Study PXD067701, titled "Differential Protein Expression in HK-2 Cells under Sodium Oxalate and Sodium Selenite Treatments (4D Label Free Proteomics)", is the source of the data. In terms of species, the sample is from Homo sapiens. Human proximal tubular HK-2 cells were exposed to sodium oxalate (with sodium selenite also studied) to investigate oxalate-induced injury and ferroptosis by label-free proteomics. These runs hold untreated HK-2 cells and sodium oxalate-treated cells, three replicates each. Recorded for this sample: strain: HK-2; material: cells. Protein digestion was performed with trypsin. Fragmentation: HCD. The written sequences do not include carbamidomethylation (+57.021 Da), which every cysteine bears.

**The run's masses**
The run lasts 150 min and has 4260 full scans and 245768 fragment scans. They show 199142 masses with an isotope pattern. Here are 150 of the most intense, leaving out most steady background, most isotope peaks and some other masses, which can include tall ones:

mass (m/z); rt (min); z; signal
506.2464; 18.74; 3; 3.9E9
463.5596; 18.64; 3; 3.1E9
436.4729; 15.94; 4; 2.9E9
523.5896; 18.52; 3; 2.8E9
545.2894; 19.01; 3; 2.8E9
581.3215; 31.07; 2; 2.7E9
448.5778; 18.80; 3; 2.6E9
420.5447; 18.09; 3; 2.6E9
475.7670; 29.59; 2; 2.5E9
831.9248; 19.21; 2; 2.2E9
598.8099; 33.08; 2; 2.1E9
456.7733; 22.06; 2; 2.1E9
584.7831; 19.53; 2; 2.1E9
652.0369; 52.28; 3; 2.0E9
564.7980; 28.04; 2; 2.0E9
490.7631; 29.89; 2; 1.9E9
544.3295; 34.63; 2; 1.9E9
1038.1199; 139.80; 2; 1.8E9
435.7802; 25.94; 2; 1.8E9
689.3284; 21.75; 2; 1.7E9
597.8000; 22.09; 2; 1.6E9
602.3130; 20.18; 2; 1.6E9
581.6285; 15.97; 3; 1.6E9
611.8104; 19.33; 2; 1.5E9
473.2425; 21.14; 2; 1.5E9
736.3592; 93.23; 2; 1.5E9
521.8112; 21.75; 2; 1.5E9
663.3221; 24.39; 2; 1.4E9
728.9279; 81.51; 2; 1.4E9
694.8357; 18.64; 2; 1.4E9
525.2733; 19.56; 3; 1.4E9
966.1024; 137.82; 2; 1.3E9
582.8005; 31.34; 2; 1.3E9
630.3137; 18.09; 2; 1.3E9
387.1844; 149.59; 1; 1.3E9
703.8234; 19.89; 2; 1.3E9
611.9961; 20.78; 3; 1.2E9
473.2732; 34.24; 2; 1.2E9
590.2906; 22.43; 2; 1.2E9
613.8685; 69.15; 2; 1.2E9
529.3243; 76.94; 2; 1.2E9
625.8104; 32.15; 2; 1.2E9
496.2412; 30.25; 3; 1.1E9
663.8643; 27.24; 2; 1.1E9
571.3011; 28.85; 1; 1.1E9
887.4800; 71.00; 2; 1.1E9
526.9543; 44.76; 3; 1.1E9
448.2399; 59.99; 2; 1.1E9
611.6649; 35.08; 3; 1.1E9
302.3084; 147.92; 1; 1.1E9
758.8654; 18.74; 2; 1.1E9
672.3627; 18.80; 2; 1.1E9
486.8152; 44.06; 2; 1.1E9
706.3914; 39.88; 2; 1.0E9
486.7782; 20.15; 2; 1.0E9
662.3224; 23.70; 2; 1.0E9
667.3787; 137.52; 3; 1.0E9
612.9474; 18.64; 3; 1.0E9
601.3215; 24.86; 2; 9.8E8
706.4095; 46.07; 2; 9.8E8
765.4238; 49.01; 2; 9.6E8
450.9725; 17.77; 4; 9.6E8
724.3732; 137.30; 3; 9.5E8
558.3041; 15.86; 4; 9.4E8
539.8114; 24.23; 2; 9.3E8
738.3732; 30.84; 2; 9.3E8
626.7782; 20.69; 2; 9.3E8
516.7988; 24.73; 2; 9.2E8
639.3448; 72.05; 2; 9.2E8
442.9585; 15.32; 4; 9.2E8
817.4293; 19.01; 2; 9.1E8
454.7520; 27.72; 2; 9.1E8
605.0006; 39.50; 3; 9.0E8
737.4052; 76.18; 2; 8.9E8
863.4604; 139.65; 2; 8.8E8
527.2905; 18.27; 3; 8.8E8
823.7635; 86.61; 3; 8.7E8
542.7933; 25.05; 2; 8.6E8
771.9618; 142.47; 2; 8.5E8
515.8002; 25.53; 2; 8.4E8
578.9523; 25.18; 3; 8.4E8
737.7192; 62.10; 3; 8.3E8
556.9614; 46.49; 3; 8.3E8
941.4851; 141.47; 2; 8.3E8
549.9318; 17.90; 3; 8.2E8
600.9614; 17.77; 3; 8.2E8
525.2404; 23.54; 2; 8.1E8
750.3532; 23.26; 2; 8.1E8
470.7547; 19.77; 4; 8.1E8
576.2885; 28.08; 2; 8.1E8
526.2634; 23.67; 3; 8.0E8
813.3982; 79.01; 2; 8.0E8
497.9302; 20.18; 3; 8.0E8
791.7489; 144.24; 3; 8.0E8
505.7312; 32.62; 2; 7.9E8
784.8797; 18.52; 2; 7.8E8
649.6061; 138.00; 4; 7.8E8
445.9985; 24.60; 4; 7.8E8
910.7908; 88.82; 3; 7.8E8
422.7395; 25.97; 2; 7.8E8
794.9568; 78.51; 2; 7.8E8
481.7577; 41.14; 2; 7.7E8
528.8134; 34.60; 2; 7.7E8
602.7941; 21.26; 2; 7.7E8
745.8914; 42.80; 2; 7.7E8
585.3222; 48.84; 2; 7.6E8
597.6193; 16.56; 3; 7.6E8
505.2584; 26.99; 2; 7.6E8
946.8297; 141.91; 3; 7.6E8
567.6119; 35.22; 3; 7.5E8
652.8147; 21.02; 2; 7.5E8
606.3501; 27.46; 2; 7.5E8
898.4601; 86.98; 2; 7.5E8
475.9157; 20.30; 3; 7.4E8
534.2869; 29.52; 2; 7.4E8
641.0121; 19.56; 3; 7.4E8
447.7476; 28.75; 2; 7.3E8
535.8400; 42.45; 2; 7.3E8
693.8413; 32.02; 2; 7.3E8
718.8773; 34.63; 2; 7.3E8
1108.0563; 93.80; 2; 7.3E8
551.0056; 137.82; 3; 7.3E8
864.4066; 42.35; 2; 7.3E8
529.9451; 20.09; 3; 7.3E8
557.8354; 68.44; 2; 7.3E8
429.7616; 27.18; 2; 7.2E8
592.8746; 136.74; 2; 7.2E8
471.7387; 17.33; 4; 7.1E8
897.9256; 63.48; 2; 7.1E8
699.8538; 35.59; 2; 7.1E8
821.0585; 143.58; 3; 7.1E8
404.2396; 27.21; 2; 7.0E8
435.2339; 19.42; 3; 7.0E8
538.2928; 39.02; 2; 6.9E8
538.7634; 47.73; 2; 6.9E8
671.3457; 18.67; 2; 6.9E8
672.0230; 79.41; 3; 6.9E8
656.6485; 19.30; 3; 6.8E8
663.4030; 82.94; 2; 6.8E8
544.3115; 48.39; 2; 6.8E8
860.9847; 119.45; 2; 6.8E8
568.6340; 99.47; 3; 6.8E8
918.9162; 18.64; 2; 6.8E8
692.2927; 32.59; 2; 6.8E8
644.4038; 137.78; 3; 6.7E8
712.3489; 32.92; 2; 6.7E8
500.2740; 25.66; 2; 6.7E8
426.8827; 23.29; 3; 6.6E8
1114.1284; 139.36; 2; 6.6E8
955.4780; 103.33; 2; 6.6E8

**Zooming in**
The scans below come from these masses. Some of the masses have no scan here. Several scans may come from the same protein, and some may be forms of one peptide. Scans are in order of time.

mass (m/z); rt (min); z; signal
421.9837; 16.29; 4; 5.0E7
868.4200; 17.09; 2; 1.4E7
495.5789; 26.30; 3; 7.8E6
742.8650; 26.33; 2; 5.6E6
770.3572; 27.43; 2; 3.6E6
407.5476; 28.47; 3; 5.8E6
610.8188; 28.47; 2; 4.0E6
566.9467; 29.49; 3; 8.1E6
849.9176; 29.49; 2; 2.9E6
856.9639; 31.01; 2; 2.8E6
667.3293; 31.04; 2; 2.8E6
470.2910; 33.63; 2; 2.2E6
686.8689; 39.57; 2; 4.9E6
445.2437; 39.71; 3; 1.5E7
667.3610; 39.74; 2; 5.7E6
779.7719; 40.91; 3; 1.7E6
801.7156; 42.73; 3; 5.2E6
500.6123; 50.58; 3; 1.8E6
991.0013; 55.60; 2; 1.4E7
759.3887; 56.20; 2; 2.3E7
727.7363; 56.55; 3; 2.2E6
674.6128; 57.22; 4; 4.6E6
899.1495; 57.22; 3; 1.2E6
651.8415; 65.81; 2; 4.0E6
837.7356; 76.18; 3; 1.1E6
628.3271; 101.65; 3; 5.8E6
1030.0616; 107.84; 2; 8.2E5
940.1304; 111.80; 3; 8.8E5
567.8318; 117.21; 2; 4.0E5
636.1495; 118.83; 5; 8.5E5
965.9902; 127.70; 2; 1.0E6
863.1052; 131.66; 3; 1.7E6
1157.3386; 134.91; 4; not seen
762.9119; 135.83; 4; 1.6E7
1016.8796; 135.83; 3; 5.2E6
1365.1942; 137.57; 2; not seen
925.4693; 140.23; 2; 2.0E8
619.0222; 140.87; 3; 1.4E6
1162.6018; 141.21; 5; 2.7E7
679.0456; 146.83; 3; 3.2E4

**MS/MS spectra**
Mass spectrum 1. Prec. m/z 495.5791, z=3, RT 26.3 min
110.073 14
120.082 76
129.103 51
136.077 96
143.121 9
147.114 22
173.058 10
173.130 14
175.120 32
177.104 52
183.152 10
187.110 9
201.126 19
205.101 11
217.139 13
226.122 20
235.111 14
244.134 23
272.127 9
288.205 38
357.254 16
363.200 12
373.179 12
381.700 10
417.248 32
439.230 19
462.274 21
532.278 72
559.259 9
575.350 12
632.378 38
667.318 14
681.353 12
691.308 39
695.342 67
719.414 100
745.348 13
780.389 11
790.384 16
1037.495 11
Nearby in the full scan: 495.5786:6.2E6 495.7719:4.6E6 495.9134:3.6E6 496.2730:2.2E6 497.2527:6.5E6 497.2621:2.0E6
Marked peaks:
175.120: y1 +R
288.205: y2 +L
417.248: y3 +E
532.278: y4 +D
695.342: y5 +Y
1037.495: y8 +ENV
205.101: b2 +GF
691.308: b6
790.384: b7 +V
559.259: b5-H2O
177.104: a2
120.082: Imm-F
136.077: Imm-Y
Interpretation: GFDKENVYDELR - 0.99
Source protein: SWI/SNF-related matrix-associated actin-dependent regulator of chromatin subfamily A member 5 (SMARCA5, O60264)

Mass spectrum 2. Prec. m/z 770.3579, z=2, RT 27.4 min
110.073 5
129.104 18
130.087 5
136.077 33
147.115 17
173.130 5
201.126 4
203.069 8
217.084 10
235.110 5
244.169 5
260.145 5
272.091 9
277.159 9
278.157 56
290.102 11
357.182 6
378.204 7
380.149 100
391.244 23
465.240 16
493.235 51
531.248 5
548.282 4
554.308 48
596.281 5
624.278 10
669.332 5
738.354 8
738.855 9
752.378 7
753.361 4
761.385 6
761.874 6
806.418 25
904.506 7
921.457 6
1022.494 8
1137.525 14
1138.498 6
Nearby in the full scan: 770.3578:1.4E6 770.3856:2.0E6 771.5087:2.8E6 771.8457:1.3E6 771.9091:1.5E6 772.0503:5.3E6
Marked peaks:
147.115: y1 +K
378.204: y4 +GSS
806.418: y8
1022.494: y10 +TD
1137.525: y11 +D
203.069: b2 +SD
290.102: b3 +S
129.104: y1-H2O
130.087: y1-NH3
272.091: b3-H2O
Interpretation: SDSLDTDPSMLGSSK - 0.99
Source protein: Ras-related protein Rab-3B (RAB3B, P20337)

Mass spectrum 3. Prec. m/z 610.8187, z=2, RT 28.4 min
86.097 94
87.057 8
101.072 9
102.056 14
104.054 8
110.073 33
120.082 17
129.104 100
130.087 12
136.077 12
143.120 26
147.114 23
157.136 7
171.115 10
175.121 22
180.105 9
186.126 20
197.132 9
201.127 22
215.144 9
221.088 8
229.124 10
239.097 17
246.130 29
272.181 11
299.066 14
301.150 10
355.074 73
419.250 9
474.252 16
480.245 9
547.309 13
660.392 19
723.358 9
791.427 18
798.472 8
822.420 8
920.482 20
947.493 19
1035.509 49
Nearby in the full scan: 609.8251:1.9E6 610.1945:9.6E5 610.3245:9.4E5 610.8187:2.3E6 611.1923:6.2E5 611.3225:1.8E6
Marked peaks:
175.121: y1 +R
419.250: y3 +MI
547.309: y4 +Q
660.392: y5 +L
791.427: y6 +M
920.482: y7 +E
1035.509: y8 +D
186.126: b2 +GK
301.150: b3 +D
86.097: Imm-L/I
101.072: Imm-Q
102.056: Imm-E
104.054: Imm-M
Interpretation: GKDEMLQMIR - 0.99
Source protein: SWI/SNF-related matrix-associated actin-dependent regulator of chromatin subfamily A member 5 (SMARCA5, O60264)

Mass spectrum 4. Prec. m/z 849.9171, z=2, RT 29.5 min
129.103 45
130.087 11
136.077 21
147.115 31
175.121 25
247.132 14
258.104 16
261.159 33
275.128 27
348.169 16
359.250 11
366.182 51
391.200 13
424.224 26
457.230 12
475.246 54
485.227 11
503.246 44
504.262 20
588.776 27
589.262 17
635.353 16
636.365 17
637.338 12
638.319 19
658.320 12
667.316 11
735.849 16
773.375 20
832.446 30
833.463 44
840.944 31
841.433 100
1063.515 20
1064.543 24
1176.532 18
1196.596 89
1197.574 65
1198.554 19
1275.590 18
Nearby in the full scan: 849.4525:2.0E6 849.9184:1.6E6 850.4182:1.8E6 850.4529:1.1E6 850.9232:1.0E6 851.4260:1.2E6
Marked peaks:
147.115: y1 +K
261.159: y2 +N
424.224: y3 +Y
637.338: y5 +NV
1196.596: y9
667.316: y10++ +H
735.849: y11++ +H
366.182: b3 +LDH
503.246: b4 +H
1176.532: b9
588.776: b9++
1275.590: b10 +V
638.319: b10++
129.103: y1-H2O
130.087: y1-NH3
658.320: y10-H2O++
348.169: b3-H2O
485.227: b4-H2O
475.246: a4
247.132: internal-HH-CO
275.128: internal-HH
773.375: internal-PEWFNV
136.077: Imm-Y
Interpretation: LDHHPEWFNVYNK - 0.99
Source protein: Pterin-4-alpha-carbinolamine dehydratase (PCBD1, P61457)

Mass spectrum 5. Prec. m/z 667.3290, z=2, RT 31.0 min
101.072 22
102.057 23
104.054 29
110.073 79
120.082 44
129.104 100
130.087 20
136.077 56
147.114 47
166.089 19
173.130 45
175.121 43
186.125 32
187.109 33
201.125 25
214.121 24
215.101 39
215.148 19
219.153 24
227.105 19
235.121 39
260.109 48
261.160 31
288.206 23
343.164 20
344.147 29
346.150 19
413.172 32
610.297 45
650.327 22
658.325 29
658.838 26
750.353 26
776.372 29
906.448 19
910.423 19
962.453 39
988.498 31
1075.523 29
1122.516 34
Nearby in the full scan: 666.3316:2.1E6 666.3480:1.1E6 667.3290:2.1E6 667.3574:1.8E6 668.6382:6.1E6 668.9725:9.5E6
Relative to scan 4, this peptide measures about 365.18 Da lighter. The peaks in common include that scan's y1 and y2. Shifted by that mass: scan 4's b10 to 910.423 (b7 here).
Marked peaks:
147.114: y1 +K
261.160: y2 +N
235.121: b2 +HP
910.423: b7
129.104: y1-H2O
130.087: y1-NH3
346.150: b3-H2O
658.325: prec-H2O++
110.073: Imm-H
120.082: Imm-F
136.077: Imm-Y
Interpretation: HPEWFNVYNK - 0.70
Source protein: Pterin-4-alpha-carbinolamine dehydratase (PCBD1, P61457) (or a close relative), if the peptide is right

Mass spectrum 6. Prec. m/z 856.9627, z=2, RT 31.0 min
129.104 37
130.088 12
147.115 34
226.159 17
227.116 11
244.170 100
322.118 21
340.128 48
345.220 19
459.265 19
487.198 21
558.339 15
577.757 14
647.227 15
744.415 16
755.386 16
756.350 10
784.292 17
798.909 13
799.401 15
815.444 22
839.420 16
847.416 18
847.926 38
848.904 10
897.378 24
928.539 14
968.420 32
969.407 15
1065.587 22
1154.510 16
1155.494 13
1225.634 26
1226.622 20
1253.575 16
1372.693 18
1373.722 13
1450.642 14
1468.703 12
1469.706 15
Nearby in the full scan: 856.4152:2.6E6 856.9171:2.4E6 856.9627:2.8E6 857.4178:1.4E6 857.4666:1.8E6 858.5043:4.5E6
Marked peaks:
147.115: y1 +K
1225.634: y12
1372.693: y13 +F
129.104: y1-H2O
130.088: y1-NH3
227.116: b2-NH3
Interpretation: SRPFTVAASFQSTSVK - 0.60
Source protein: LIM domain and actin-binding protein 1 (LIMA1, Q9UHB6), if the peptide is right

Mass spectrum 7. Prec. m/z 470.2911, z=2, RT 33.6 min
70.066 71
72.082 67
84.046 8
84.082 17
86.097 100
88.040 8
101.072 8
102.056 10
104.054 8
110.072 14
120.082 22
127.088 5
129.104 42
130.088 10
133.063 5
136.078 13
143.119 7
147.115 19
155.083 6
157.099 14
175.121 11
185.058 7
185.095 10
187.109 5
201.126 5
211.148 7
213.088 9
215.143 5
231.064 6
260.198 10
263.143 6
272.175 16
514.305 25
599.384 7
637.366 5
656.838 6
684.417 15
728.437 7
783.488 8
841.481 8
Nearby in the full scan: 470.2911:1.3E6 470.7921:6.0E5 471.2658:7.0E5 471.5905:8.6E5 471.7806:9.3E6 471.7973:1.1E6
Marked peaks:
147.115: y1 +K
514.305: y5
684.417: y7 +GL
783.488: y8 +V
157.099: b2 +GV
637.366: b7
130.088: y1-NH3
187.109: y2-NH3
129.104: a2
211.148: internal-LP
70.066: Imm-P
72.082: Imm-V
84.082: Imm-K-NH3
86.097: Imm-L/I
Interpretation: GVVGLPNVGK - 0.99
Source protein: Guanine nucleotide-binding protein-like 3-like protein (GNL3L, Q9NVN8)

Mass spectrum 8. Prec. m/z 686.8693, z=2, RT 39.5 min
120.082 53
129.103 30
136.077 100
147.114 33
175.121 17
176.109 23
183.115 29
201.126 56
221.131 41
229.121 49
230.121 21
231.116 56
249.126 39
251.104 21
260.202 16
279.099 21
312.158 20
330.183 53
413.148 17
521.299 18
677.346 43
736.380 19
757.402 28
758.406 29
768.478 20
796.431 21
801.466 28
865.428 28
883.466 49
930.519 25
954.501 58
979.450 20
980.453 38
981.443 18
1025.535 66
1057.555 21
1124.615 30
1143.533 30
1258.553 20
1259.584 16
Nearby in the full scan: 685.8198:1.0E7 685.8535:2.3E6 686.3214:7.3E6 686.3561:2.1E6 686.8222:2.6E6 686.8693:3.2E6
Marked peaks:
147.114: y1 +K
521.299: y5
796.431: y7 +FQ
883.466: y8 +S
954.501: y9 +A
1025.535: y10 +A
1124.615: y11 +V
249.126: b2 +FT
129.103: y1-H2O
231.116: b2-H2O
330.183: b3-H2O
221.131: a2
183.115: internal-TV-H2O
201.126: internal-TV
120.082: Imm-F
Interpretation: FTVAASFQSTSVK - 0.99
Source protein: LIM domain and actin-binding protein 1 (LIMA1, Q9UHB6)

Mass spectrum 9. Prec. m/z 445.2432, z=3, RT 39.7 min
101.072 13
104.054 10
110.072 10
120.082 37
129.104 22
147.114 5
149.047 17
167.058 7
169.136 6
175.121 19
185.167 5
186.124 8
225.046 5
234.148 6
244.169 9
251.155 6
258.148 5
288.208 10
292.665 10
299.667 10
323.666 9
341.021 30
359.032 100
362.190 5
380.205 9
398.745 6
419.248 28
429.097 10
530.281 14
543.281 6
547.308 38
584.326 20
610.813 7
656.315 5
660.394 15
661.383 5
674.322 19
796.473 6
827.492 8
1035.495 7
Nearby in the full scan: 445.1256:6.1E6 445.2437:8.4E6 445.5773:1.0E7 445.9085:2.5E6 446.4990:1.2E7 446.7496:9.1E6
Relative to scan 3, this peptide measures about 113.08 Da heavier. Recurring here: scan 3's y1, y3, y4, y5 and y8.
Marked peaks:
175.121: y1 +R
288.208: y2 +I
419.248: y3 +M
547.308: y4 +Q
660.394: y5 +L
1035.495: y8 +DEM
610.813: y10++ +GK
543.281: b5
674.322: b6 +M
530.281: y4-NH3
656.315: b6-H2O
101.072: Imm-Q
104.054: Imm-M
Interpretation: IGKDEMLQMIR - 0.99
Source protein: SWI/SNF-related matrix-associated actin-dependent regulator of chromatin subfamily A member 5 (SMARCA5, O60264)

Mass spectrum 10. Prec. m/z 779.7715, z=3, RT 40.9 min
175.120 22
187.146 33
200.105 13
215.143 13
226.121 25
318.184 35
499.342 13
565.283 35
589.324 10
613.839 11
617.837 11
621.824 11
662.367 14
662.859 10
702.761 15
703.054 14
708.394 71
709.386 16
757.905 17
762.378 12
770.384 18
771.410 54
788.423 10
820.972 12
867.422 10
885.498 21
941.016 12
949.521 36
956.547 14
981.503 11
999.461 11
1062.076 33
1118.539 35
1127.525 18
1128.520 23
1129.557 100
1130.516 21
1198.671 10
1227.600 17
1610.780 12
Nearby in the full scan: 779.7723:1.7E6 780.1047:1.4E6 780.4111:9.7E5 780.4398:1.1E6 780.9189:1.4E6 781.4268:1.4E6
Marked peaks:
175.120: y1 +R
499.342: y4 +PVK
885.498: y7 +EEK
956.547: y8 +A
1198.671: y10 +EL
820.972: y14++
949.521: y16++ +QE
1062.076: y18++ +PQ
215.143: b2 +TL
941.016: y16-NH3++
187.146: a2
Interpretation: TLPQQESLEIELAEEKPVKR - 0.90
Source protein: F-actin-uncapping protein LRRC16A (CARMIL1, Q5VZK9)

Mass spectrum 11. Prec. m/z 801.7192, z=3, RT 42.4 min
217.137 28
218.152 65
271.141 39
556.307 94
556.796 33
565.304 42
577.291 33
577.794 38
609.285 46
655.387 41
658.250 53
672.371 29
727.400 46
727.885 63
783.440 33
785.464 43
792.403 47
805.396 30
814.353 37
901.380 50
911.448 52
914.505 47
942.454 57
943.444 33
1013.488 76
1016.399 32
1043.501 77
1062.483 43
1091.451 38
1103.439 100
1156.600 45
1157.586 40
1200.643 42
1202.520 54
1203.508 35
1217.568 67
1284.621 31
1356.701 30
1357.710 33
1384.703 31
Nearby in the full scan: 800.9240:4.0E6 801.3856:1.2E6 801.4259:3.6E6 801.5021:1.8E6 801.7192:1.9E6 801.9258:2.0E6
Marked peaks:
658.250: y4
814.353: y6 +GV
901.380: y7 +S
1016.399: y8 +D
1103.439: y9 +S
1202.520: y10 +V
672.371: b6
785.464: b7 +I
914.505: b8 +E
565.304: b10++ +NT
1200.643: b11 +A
556.307: b10-H2O++
556.796: b10-NH3++
Interpretation: RDVSLTIENTAVSDSGVYCCR isolated at M+1 - 0.90
Source protein: Hepatitis A virus cellular receptor 1 (HAVCR1, Q96D42)

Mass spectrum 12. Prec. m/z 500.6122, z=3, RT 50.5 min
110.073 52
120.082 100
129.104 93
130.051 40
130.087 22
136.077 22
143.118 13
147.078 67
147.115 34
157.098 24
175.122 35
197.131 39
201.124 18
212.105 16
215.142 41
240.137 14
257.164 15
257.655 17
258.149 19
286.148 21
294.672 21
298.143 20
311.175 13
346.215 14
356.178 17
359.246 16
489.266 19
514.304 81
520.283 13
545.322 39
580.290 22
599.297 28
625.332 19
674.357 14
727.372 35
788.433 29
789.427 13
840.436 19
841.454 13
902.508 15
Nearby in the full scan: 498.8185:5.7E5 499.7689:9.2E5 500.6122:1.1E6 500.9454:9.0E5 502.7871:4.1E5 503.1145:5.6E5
Marked peaks:
147.115: y1 +K
346.215: y3 +AQ
514.304: y5 +PA
257.655: y5++
902.508: y8 +FIQ
520.283: y9++ +H
129.104: y1-H2O
130.087: y1-NH3
257.164: y2-H2O
258.149: y2-NH3
625.332: y6-NH3
580.290: b5-H2O
727.372: b6-H2O
840.436: b7-H2O
215.142: a2
240.137: internal-PAA
356.178: internal-FAH
110.073: Imm-H
120.082: Imm-F
Interpretation: ELFAHFIQPAAQK - 0.90
Source protein: SWI/SNF-related matrix-associated actin-dependent regulator of chromatin subfamily A member 5 (SMARCA5, O60264)

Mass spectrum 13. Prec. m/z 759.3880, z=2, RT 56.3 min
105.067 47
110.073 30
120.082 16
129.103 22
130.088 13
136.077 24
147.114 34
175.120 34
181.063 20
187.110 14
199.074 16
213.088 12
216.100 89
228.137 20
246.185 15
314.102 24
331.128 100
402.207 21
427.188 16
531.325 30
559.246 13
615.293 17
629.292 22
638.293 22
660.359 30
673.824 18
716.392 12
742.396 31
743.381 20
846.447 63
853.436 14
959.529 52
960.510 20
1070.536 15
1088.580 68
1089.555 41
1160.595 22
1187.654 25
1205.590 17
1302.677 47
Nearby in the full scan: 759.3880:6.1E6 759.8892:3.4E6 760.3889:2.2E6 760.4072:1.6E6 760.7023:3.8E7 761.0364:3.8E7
Marked peaks:
147.114: y1 +K
246.185: y2 +V
531.325: y5 +GEV
660.359: y6 +E
846.447: y7 +W
959.529: y8 +L
1088.580: y9 +E
1187.654: y10 +V
1302.677: y11 +D
216.100: b2 +SQ
331.128: b3 +D
559.246: b5 +VE
129.103: y1-H2O
130.088: y1-NH3
199.074: b2-NH3
314.102: b3-NH3
Interpretation: SQDVELWEGEVVK - 0.99
Source protein: LIM domain and actin-binding protein 1 (LIMA1, Q9UHB6)

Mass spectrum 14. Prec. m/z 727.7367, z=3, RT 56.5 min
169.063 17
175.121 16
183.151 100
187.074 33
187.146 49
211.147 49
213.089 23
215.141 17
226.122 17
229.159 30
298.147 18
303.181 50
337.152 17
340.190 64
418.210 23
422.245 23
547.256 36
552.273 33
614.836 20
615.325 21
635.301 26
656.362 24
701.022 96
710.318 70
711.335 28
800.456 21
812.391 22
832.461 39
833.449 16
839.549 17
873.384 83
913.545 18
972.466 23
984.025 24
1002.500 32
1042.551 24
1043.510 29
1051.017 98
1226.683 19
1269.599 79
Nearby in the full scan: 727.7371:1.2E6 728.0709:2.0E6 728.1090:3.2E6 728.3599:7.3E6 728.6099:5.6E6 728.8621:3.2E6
Relative to scan 10, this peptide measures about 156.10 Da lighter. The peaks in common include that scan's b2. Moved by the same mass, divided by the ion's charge: scan 10's y8 to 800.456 (y7 here), y18++ to 984.025 (y17++ here).
Marked peaks:
800.456: y7
913.545: y8 +L
984.025: y17++
215.141: b2 +TL
422.245: b4-H2O
187.146: a2
Interpretation: TLPQQESLEIELAEEKPVK - 0.60
Source protein: F-actin-uncapping protein LRRC16A (CARMIL1, Q5VZK9), if the peptide is right

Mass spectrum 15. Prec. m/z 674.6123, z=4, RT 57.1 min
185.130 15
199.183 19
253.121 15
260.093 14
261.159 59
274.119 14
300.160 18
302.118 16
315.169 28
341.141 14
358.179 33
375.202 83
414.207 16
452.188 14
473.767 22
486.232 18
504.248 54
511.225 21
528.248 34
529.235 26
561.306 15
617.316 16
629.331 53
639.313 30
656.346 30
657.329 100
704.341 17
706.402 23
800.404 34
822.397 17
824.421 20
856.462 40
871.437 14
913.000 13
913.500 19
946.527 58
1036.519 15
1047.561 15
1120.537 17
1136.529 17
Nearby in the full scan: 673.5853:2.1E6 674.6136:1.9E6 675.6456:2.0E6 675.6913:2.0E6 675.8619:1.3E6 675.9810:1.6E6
Marked peaks:
629.331: y5
315.169: y5++
800.404: y7 +GN
871.437: y8 +A
185.130: b2 +LA
856.462: b17++
913.000: b18++ +L
913.500: b18++ M+1
Interpretation: LASALAHNPNSGLHTINLAGNPLEDR - 0.60
Source protein: F-actin-uncapping protein LRRC16A (CARMIL1, Q5VZK9), if the peptide is right

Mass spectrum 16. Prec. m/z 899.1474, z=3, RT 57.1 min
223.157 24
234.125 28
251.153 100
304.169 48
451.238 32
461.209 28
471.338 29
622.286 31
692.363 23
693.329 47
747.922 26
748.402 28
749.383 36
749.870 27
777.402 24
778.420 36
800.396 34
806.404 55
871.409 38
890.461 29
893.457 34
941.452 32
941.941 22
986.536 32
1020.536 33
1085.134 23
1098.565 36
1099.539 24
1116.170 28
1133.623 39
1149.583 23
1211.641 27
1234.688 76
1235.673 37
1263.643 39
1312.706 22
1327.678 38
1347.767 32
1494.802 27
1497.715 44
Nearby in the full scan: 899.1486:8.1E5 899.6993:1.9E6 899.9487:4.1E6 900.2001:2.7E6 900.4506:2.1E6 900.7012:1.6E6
Marked peaks:
800.396: y7
871.409: y8 +A
1098.565: y10 +NL
1211.641: y11 +I
1312.706: y12 +T
778.420: b8
692.363: b14++
893.457: prec-NH3+++
Interpretation: LASALAHNPNSGLHTINLAGNPLEDR - 0.60
Source protein: F-actin-uncapping protein LRRC16A (CARMIL1, Q5VZK9), if the peptide is right
Likely also present: LHSFESHKDEIFQVQWSPHNETILASSGTDR (4+, m/z 899.70): b2 251.153, y6 622.286, y8 806.404, y10 1020.536, y11 1149.583

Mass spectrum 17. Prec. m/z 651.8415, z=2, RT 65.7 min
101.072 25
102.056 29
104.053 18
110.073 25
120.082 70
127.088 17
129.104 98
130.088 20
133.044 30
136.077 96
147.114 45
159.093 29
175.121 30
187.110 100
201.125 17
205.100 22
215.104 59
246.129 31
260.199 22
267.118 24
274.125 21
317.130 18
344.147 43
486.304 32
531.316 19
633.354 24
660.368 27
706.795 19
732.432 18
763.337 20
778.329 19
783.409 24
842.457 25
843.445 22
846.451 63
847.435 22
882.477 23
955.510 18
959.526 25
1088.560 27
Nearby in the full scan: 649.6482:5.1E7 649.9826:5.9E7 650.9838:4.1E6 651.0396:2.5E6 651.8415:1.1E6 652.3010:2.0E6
Against scan 13, the neutral mass is about 215.09 Da lighter. Shared peaks include that scan's y1, y5, y6, y7, y8 and y9. Shifted by that mass: that scan's b5 to 344.147 (b3 here).
Marked peaks:
147.114: y1 +K
531.316: y5
660.368: y6 +E
846.451: y7 +W
959.526: y8 +L
1088.560: y9 +E
215.104: b2 +DV
344.147: b3 +E
129.104: y1-H2O
130.088: y1-NH3
187.110: a2
102.056: Imm-E
159.093: Imm-W
Interpretation: DVELWEGEVVK - 0.99
Source protein: LIM domain and actin-binding protein 1 (LIMA1, Q9UHB6)

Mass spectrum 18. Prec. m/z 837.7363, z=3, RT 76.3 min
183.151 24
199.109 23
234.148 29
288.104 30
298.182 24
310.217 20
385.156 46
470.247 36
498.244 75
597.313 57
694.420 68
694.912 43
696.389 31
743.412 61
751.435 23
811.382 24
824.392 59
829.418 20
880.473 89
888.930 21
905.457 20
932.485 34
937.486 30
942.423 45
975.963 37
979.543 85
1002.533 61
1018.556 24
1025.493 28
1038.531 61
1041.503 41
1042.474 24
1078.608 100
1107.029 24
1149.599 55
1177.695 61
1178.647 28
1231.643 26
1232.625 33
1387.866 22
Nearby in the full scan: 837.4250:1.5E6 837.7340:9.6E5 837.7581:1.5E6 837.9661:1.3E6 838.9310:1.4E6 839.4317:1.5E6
Marked peaks:
824.392: y7
937.486: y8 +I
1038.531: y9 +T
811.382: b7
942.423: b8 +M
1041.503: b9 +V
Interpretation: AEHPVYNMVMSDVTISCTSLEK - 0.60
Source protein: DNA topoisomerase 2-binding protein 1 (TOPBP1, Q92547), if the peptide is right

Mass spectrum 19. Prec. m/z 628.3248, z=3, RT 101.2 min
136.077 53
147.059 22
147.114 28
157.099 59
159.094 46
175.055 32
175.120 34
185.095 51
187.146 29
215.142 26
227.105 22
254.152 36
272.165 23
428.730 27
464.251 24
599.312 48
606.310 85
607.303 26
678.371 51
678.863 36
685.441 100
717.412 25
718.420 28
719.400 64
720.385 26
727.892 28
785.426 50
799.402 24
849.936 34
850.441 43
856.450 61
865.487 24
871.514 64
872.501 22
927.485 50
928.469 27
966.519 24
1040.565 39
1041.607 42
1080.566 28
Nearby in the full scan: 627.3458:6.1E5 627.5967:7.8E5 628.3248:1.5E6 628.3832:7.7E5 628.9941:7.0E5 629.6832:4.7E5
Marked peaks:
175.120: y1 +R
606.310: y5
719.400: y6 +I
856.450: y7 +H
428.730: y7++
927.485: y8 +A
464.251: y8++
1040.565: y9 +L
678.371: y12++ +SEV
727.892: y13++ +V
785.426: y14++ +D
849.936: y15++ +E
599.312: y16+++ +P
185.095: b2 +SP
157.099: a2
254.152: internal-IGT-H2O
272.165: internal-IGT
850.441: y15++ M+1
Interpretation: SPEDVSEVLAHIGTCLR - 0.99
Source protein: F-actin-uncapping protein LRRC16A (CARMIL1, Q5VZK9)

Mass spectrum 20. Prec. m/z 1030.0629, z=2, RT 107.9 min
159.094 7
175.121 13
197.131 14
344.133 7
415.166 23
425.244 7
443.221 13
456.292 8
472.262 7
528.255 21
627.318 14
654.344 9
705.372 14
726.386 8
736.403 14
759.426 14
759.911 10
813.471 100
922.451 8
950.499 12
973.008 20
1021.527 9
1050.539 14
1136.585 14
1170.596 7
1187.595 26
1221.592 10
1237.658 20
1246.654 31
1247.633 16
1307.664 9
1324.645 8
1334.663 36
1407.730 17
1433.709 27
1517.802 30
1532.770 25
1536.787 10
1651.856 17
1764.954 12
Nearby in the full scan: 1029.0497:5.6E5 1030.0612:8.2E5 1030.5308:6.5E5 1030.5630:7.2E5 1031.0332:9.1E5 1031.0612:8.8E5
Marked peaks:
175.121: y1 +R
813.471: y7
1170.596: y10 +IED
1307.664: y11 +H
654.344: y11++
1517.802: y13 +PI
759.426: y13++
443.221: b4
1246.654: b11
1021.527: prec-NH3++
Interpretation: ALEEVPIHIEDPPFPSLR - 0.90
Source protein: F-actin-uncapping protein LRRC16A (CARMIL1, Q5VZK9)

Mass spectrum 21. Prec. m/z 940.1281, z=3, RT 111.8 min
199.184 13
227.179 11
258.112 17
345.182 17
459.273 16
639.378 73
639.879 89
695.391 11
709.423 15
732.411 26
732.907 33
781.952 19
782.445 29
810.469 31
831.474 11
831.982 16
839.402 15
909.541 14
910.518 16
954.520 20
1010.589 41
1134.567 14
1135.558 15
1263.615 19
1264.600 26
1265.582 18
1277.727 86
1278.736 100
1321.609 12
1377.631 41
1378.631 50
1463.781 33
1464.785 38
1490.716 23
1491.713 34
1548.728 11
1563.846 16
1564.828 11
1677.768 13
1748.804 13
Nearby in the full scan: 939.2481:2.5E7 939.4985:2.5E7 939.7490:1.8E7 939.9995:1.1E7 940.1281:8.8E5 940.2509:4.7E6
Marked peaks: no assignments
Interpretation: no confident match

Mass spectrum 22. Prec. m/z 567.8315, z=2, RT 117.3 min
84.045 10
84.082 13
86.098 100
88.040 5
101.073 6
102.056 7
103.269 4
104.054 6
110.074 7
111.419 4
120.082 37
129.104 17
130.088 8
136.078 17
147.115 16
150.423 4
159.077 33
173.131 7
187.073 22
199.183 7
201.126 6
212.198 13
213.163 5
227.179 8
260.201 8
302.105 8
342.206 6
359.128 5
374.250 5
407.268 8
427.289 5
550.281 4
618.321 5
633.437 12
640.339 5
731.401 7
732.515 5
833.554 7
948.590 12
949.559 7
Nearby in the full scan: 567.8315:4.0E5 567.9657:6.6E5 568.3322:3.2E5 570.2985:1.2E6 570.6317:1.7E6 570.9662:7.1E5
Marked peaks:
147.115: y1 +K
260.201: y2 +L
407.268: y3 +F
633.437: y5 +LL
732.515: y6 +V
833.554: y7 +T
948.590: y8 +D
187.073: b2 +DA
302.105: b3 +D
129.104: y1-H2O
130.088: y1-NH3
88.040: a1
159.077: a2
173.131: internal-TV-CO
199.183: internal-LL-CO
201.126: internal-TV
213.163: internal-VL
227.179: internal-LL
374.250: internal-LLF
84.082: Imm-K-NH3
86.098: Imm-L/I
120.082: Imm-F
Interpretation: DADTVLLFLK - 0.99
Source protein: Sacsin (SACS, Q9NZJ4)

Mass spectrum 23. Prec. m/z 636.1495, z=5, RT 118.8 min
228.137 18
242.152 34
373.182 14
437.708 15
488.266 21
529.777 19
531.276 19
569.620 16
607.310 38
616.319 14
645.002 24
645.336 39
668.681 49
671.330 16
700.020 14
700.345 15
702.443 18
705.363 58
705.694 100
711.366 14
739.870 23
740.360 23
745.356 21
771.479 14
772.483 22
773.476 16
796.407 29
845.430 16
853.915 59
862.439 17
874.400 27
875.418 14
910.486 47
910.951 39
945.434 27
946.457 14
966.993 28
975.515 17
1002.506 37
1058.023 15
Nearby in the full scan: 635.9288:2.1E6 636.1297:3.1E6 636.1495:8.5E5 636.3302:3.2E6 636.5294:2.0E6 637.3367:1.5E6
Marked peaks:
702.443: y6
773.476: y7 +A
616.319: b17+++
Interpretation: KATRPEELLELLGGSHDLDSNQAAMVLIR - 0.35; or LNPVTTDEDLEIIFSRFGPIRSCEVIR - 0.25
Source protein: FAST kinase domain-containing protein 4 (TBRG4, Q969Z0), if the peptide is right

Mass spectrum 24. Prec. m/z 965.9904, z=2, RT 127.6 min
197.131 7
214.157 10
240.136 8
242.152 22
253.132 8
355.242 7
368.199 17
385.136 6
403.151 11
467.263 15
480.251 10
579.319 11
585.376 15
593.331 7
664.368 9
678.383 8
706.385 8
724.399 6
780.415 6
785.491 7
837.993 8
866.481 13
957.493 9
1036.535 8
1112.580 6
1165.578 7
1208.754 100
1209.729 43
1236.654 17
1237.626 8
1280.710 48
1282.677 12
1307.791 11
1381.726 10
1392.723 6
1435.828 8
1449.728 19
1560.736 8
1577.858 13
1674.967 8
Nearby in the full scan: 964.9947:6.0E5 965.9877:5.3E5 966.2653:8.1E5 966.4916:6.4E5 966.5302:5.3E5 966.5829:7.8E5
Marked peaks:
579.319: y5
678.383: y6 +V
866.481: y8 +ST
1112.580: y10 +FV
1280.710: y12 +PA
1381.726: y13 +T
403.151: b4
385.136: b4-H2O
Interpretation: ADDTFTPAFVSTVGIDFK - 0.90
Source protein: Ras-related protein Rab-3B (RAB3B, P20337)

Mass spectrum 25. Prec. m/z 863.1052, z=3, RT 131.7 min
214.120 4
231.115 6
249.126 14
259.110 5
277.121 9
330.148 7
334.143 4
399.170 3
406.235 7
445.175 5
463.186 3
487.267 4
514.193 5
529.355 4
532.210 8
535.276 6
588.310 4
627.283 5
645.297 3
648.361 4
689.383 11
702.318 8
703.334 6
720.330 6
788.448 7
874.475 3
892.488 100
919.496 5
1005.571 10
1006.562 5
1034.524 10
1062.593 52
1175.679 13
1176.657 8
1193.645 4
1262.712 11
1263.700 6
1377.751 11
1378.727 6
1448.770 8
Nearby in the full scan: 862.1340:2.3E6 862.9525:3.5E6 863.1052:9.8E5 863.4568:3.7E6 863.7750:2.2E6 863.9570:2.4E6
Marked peaks:
529.355: y5
689.383: y6 +C
788.448: y7 +V
919.496: y8 +M
1034.524: y9 +D
588.310: b11-H2O++
Interpretation: AIVHLDLSNTECSLDMVCGALLR - 0.60
Source protein: F-actin-uncapping protein LRRC16A (CARMIL1, Q5VZK9), if the peptide is right

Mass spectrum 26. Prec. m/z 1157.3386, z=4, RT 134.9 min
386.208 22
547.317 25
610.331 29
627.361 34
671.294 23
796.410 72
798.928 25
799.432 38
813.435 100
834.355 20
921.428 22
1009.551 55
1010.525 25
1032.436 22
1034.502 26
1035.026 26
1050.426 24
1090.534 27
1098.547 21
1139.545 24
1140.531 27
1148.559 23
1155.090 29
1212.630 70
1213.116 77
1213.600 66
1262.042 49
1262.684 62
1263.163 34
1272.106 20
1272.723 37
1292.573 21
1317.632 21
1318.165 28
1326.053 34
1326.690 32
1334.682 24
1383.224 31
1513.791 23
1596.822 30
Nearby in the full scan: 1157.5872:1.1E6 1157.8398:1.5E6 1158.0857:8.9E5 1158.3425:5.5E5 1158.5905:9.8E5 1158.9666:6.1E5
Marked peaks:
547.317: y5
1009.551: y9
1596.822: y14
798.928: y14++
1034.502: y18++
1098.547: y19++ +Q
1155.090: y20++ +I
1212.630: y21++ +D
386.208: b4
627.361: b6 +LQ
813.435: b7 +W
1317.632: y23-NH3++
610.331: b6-NH3
796.410: b7-NH3
1139.545: b10-H2O
1140.531: b10-NH3
799.432: y14++ M+1
Interpretation: LASNLQWPSCPTQYSELQVDIQNLEDSPFQKPLHDSEIAK - 0.60
Source protein: DNA topoisomerase 2-binding protein 1 (TOPBP1, Q92547), if the peptide is right

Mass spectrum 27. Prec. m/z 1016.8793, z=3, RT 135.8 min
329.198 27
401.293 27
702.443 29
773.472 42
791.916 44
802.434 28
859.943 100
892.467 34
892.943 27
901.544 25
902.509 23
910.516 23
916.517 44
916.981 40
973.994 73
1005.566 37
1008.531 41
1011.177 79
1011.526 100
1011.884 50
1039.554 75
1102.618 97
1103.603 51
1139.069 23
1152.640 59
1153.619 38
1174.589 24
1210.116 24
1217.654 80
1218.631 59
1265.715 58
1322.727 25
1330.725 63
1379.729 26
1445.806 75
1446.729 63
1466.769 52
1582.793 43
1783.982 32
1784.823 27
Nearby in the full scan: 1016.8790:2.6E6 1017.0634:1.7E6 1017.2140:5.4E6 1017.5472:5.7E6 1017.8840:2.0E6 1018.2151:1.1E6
Marked peaks:
401.293: y3 +LIR
702.443: y6 +AMV
773.472: y7 +A
901.544: y8 +Q
1102.618: y10 +SN
1217.654: y11 +D
1330.725: y12 +L
1582.793: y14 +HD
791.916: y14++
892.467: y17++ +GGS
329.198: b3 +ATR
910.516: b8
1039.554: b9 +E
1152.640: b10 +L
1265.715: b11 +L
1322.727: b12 +G
1379.729: b13 +G
1466.769: b14 +S
802.434: b15++ +H
859.943: b16++ +D
973.994: b18++ +LD
1008.531: b19-H2O++
1011.177: prec-NH3+++
Interpretation: ATRPEELLELLGGSHDLDSNQAAMVLIR - 0.99
Source protein: FAST kinase domain-containing protein 4 (TBRG4, Q969Z0)

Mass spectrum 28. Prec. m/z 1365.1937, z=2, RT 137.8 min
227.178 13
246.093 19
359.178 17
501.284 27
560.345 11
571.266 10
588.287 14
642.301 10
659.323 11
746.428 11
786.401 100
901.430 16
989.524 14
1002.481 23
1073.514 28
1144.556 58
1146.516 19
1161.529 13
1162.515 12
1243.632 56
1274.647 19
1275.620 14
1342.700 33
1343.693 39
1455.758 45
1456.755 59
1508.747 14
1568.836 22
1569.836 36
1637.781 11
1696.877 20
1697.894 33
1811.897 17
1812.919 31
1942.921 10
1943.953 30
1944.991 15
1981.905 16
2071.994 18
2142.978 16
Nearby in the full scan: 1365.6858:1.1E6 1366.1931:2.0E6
Marked peaks:
560.345: y5
746.428: y6 +W
989.524: y8 +QD
227.178: b2 +IL
Interpretation: ILMYDITNEESFNAVQDWATQIK - 0.60
Source protein: Ras-related protein Rab-3B (RAB3B, P20337), if the peptide is right

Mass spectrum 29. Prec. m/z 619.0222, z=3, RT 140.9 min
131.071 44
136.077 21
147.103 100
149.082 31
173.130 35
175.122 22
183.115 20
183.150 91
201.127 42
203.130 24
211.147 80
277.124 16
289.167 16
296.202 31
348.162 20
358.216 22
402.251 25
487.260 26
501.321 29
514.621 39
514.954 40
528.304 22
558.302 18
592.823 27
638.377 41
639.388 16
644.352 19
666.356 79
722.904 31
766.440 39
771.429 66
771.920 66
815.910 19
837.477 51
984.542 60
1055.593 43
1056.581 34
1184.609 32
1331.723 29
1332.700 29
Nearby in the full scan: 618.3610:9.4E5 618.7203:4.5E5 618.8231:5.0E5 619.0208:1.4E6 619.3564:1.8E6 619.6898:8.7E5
Marked peaks:
175.122: y1 +R
289.167: y2 +N
402.251: y3 +L
501.321: y4 +V
638.377: y5 +H
766.440: y6 +Q
837.477: y7 +A
984.542: y8 +F
1055.593: y9 +A
528.304: y9++
1184.609: y10 +E
592.823: y10++
1331.723: y11 +F
666.356: y11++
722.904: y12++ +L
771.429: y13++ +P
514.621: y13+++
201.127: b2 +LS
183.115: b2-H2O
296.202: b3-H2O
173.130: a2
183.150: internal-LP-CO
211.147: internal-LP
277.124: internal-FE
348.162: internal-FEA
358.216: internal-PLF
487.260: internal-PLFE
558.302: internal-PLFEA
514.954: y13+++ M+1
Interpretation: LSLPLFEAFAQHVLNR - 0.99
Source protein: FAST kinase domain-containing protein 4 (TBRG4, Q969Z0)

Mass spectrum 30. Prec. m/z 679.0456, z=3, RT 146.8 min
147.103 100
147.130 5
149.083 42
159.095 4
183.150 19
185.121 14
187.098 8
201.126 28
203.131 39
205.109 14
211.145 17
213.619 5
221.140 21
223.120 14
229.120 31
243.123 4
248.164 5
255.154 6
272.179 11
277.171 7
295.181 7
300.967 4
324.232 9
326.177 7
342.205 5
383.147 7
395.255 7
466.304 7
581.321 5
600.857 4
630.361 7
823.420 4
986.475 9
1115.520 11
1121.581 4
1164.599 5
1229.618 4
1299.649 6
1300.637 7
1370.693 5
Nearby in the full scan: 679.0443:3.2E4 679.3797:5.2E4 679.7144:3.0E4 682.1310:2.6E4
Marked peaks:
248.164: y2 +TK
581.321: y4 +WF
823.420: y6 +NQ
986.475: y7 +Y
1115.520: y8 +E
1299.649: y10 +AL
1370.693: y11 +A
229.120: b2 +DL
342.205: b3 +I
201.126: a2
324.232: internal-LIP
466.304: internal-PIIAA
159.095: Imm-W
Interpretation: DLIPIIAALEYNQWFTK - 0.99
Source protein: F-actin-uncapping protein LRRC16A (CARMIL1, Q5VZK9)

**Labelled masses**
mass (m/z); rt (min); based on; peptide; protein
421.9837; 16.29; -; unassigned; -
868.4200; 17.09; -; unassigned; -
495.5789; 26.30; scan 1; GFDKENVYDELR; SMARCA5
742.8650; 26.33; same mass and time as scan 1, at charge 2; GFDKENVYDELR; SMARCA5
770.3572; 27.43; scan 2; SDSLDTDPSMLGSSK; RAB3B
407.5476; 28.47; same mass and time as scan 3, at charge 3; GKDEMLQMIR; SMARCA5
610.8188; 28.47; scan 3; GKDEMLQMIR; SMARCA5
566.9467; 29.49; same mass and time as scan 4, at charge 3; LDHHPEWFNVYNK; PCBD1
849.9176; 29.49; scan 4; LDHHPEWFNVYNK; PCBD1
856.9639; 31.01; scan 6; SRPFTVAASFQSTSVK (uncertain); LIMA1, if the peptide is right
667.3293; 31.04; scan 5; HPEWFNVYNK (uncertain); PCBD1 (or a close relative), if the peptide is right
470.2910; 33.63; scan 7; GVVGLPNVGK; GNL3L
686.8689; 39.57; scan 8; FTVAASFQSTSVK; LIMA1
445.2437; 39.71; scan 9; IGKDEMLQMIR; SMARCA5
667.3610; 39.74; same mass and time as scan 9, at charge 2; IGKDEMLQMIR; SMARCA5
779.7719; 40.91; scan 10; TLPQQESLEIELAEEKPVKR; CARMIL1
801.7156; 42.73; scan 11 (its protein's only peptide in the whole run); RDVSLTIENTAVSDSGVYCCR isolated at M+1; HAVCR1 (rests on one peptide)
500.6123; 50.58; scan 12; ELFAHFIQPAAQK; SMARCA5
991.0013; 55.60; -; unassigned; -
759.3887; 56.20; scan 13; SQDVELWEGEVVK; LIMA1
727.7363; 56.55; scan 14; TLPQQESLEIELAEEKPVK (uncertain); CARMIL1, if the peptide is right
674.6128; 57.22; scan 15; LASALAHNPNSGLHTINLAGNPLEDR (uncertain); CARMIL1, if the peptide is right
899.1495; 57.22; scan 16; LASALAHNPNSGLHTINLAGNPLEDR (uncertain); CARMIL1, if the peptide is right
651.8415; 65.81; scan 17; DVELWEGEVVK; LIMA1
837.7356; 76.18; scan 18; AEHPVYNMVMSDVTISCTSLEK (uncertain); TOPBP1, if the peptide is right
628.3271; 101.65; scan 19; SPEDVSEVLAHIGTCLR; CARMIL1
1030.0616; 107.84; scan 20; ALEEVPIHIEDPPFPSLR; CARMIL1
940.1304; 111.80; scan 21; unassigned; -
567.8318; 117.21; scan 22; DADTVLLFLK; SACS
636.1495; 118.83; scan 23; KATRPEELLELLGGSHDLDSNQAAMVLIR (only a guess); TBRG4, if the peptide is right
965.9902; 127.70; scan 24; ADDTFTPAFVSTVGIDFK; RAB3B
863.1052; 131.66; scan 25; AIVHLDLSNTECSLDMVCGALLR (uncertain); CARMIL1, if the peptide is right
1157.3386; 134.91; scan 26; LASNLQWPSCPTQYSELQVDIQNLEDSPFQKPLHDSEIAK (uncertain); TOPBP1, if the peptide is right
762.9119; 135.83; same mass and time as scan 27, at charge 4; ATRPEELLELLGGSHDLDSNQAAMVLIR; TBRG4
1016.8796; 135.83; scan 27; ATRPEELLELLGGSHDLDSNQAAMVLIR; TBRG4
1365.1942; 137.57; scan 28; ILMYDITNEESFNAVQDWATQIK (uncertain); RAB3B, if the peptide is right
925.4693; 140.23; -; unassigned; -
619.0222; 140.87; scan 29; LSLPLFEAFAQHVLNR; TBRG4
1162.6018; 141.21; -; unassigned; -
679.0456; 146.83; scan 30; DLIPIIAALEYNQWFTK; CARMIL1

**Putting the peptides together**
- Scans 1, 3, 9 and 12: 4 peptides of SWI/SNF-related matrix-associated actin-dependent regulator of chromatin subfamily A member 5 (SMARCA5, O60264). These scans cover residues 100-112, 645-655 and 963-974 of its 1052 residues.
- Scans 2 and 24: 2 peptides of Ras-related protein Rab-3B (RAB3B, P20337). These scans cover residues 43-60 and 188-202 of its 219 residues. Scan 28 may belong here too.
- Scans 8, 13 and 17: 3 peptides of LIM domain and actin-binding protein 1 (LIMA1, Q9UHB6). These scans cover residues 591-603 and 726-738 of its 759 residues. Scan 6 may belong here too.
- Scans 10, 19, 20 and 30: 4 peptides of F-actin-uncapping protein LRRC16A (CARMIL1, Q5VZK9). These scans cover residues 99-115, 206-222, 874-893 and 945-962 of its 1371 residues. Scans 14, 15, 16 and 25 may belong here too.
- Scans 27 and 29: 2 peptides of FAST kinase domain-containing protein 4 (TBRG4, Q969Z0). These scans cover residues 79-106 and 345-360 of its 631 residues. Scan 23 may belong here too.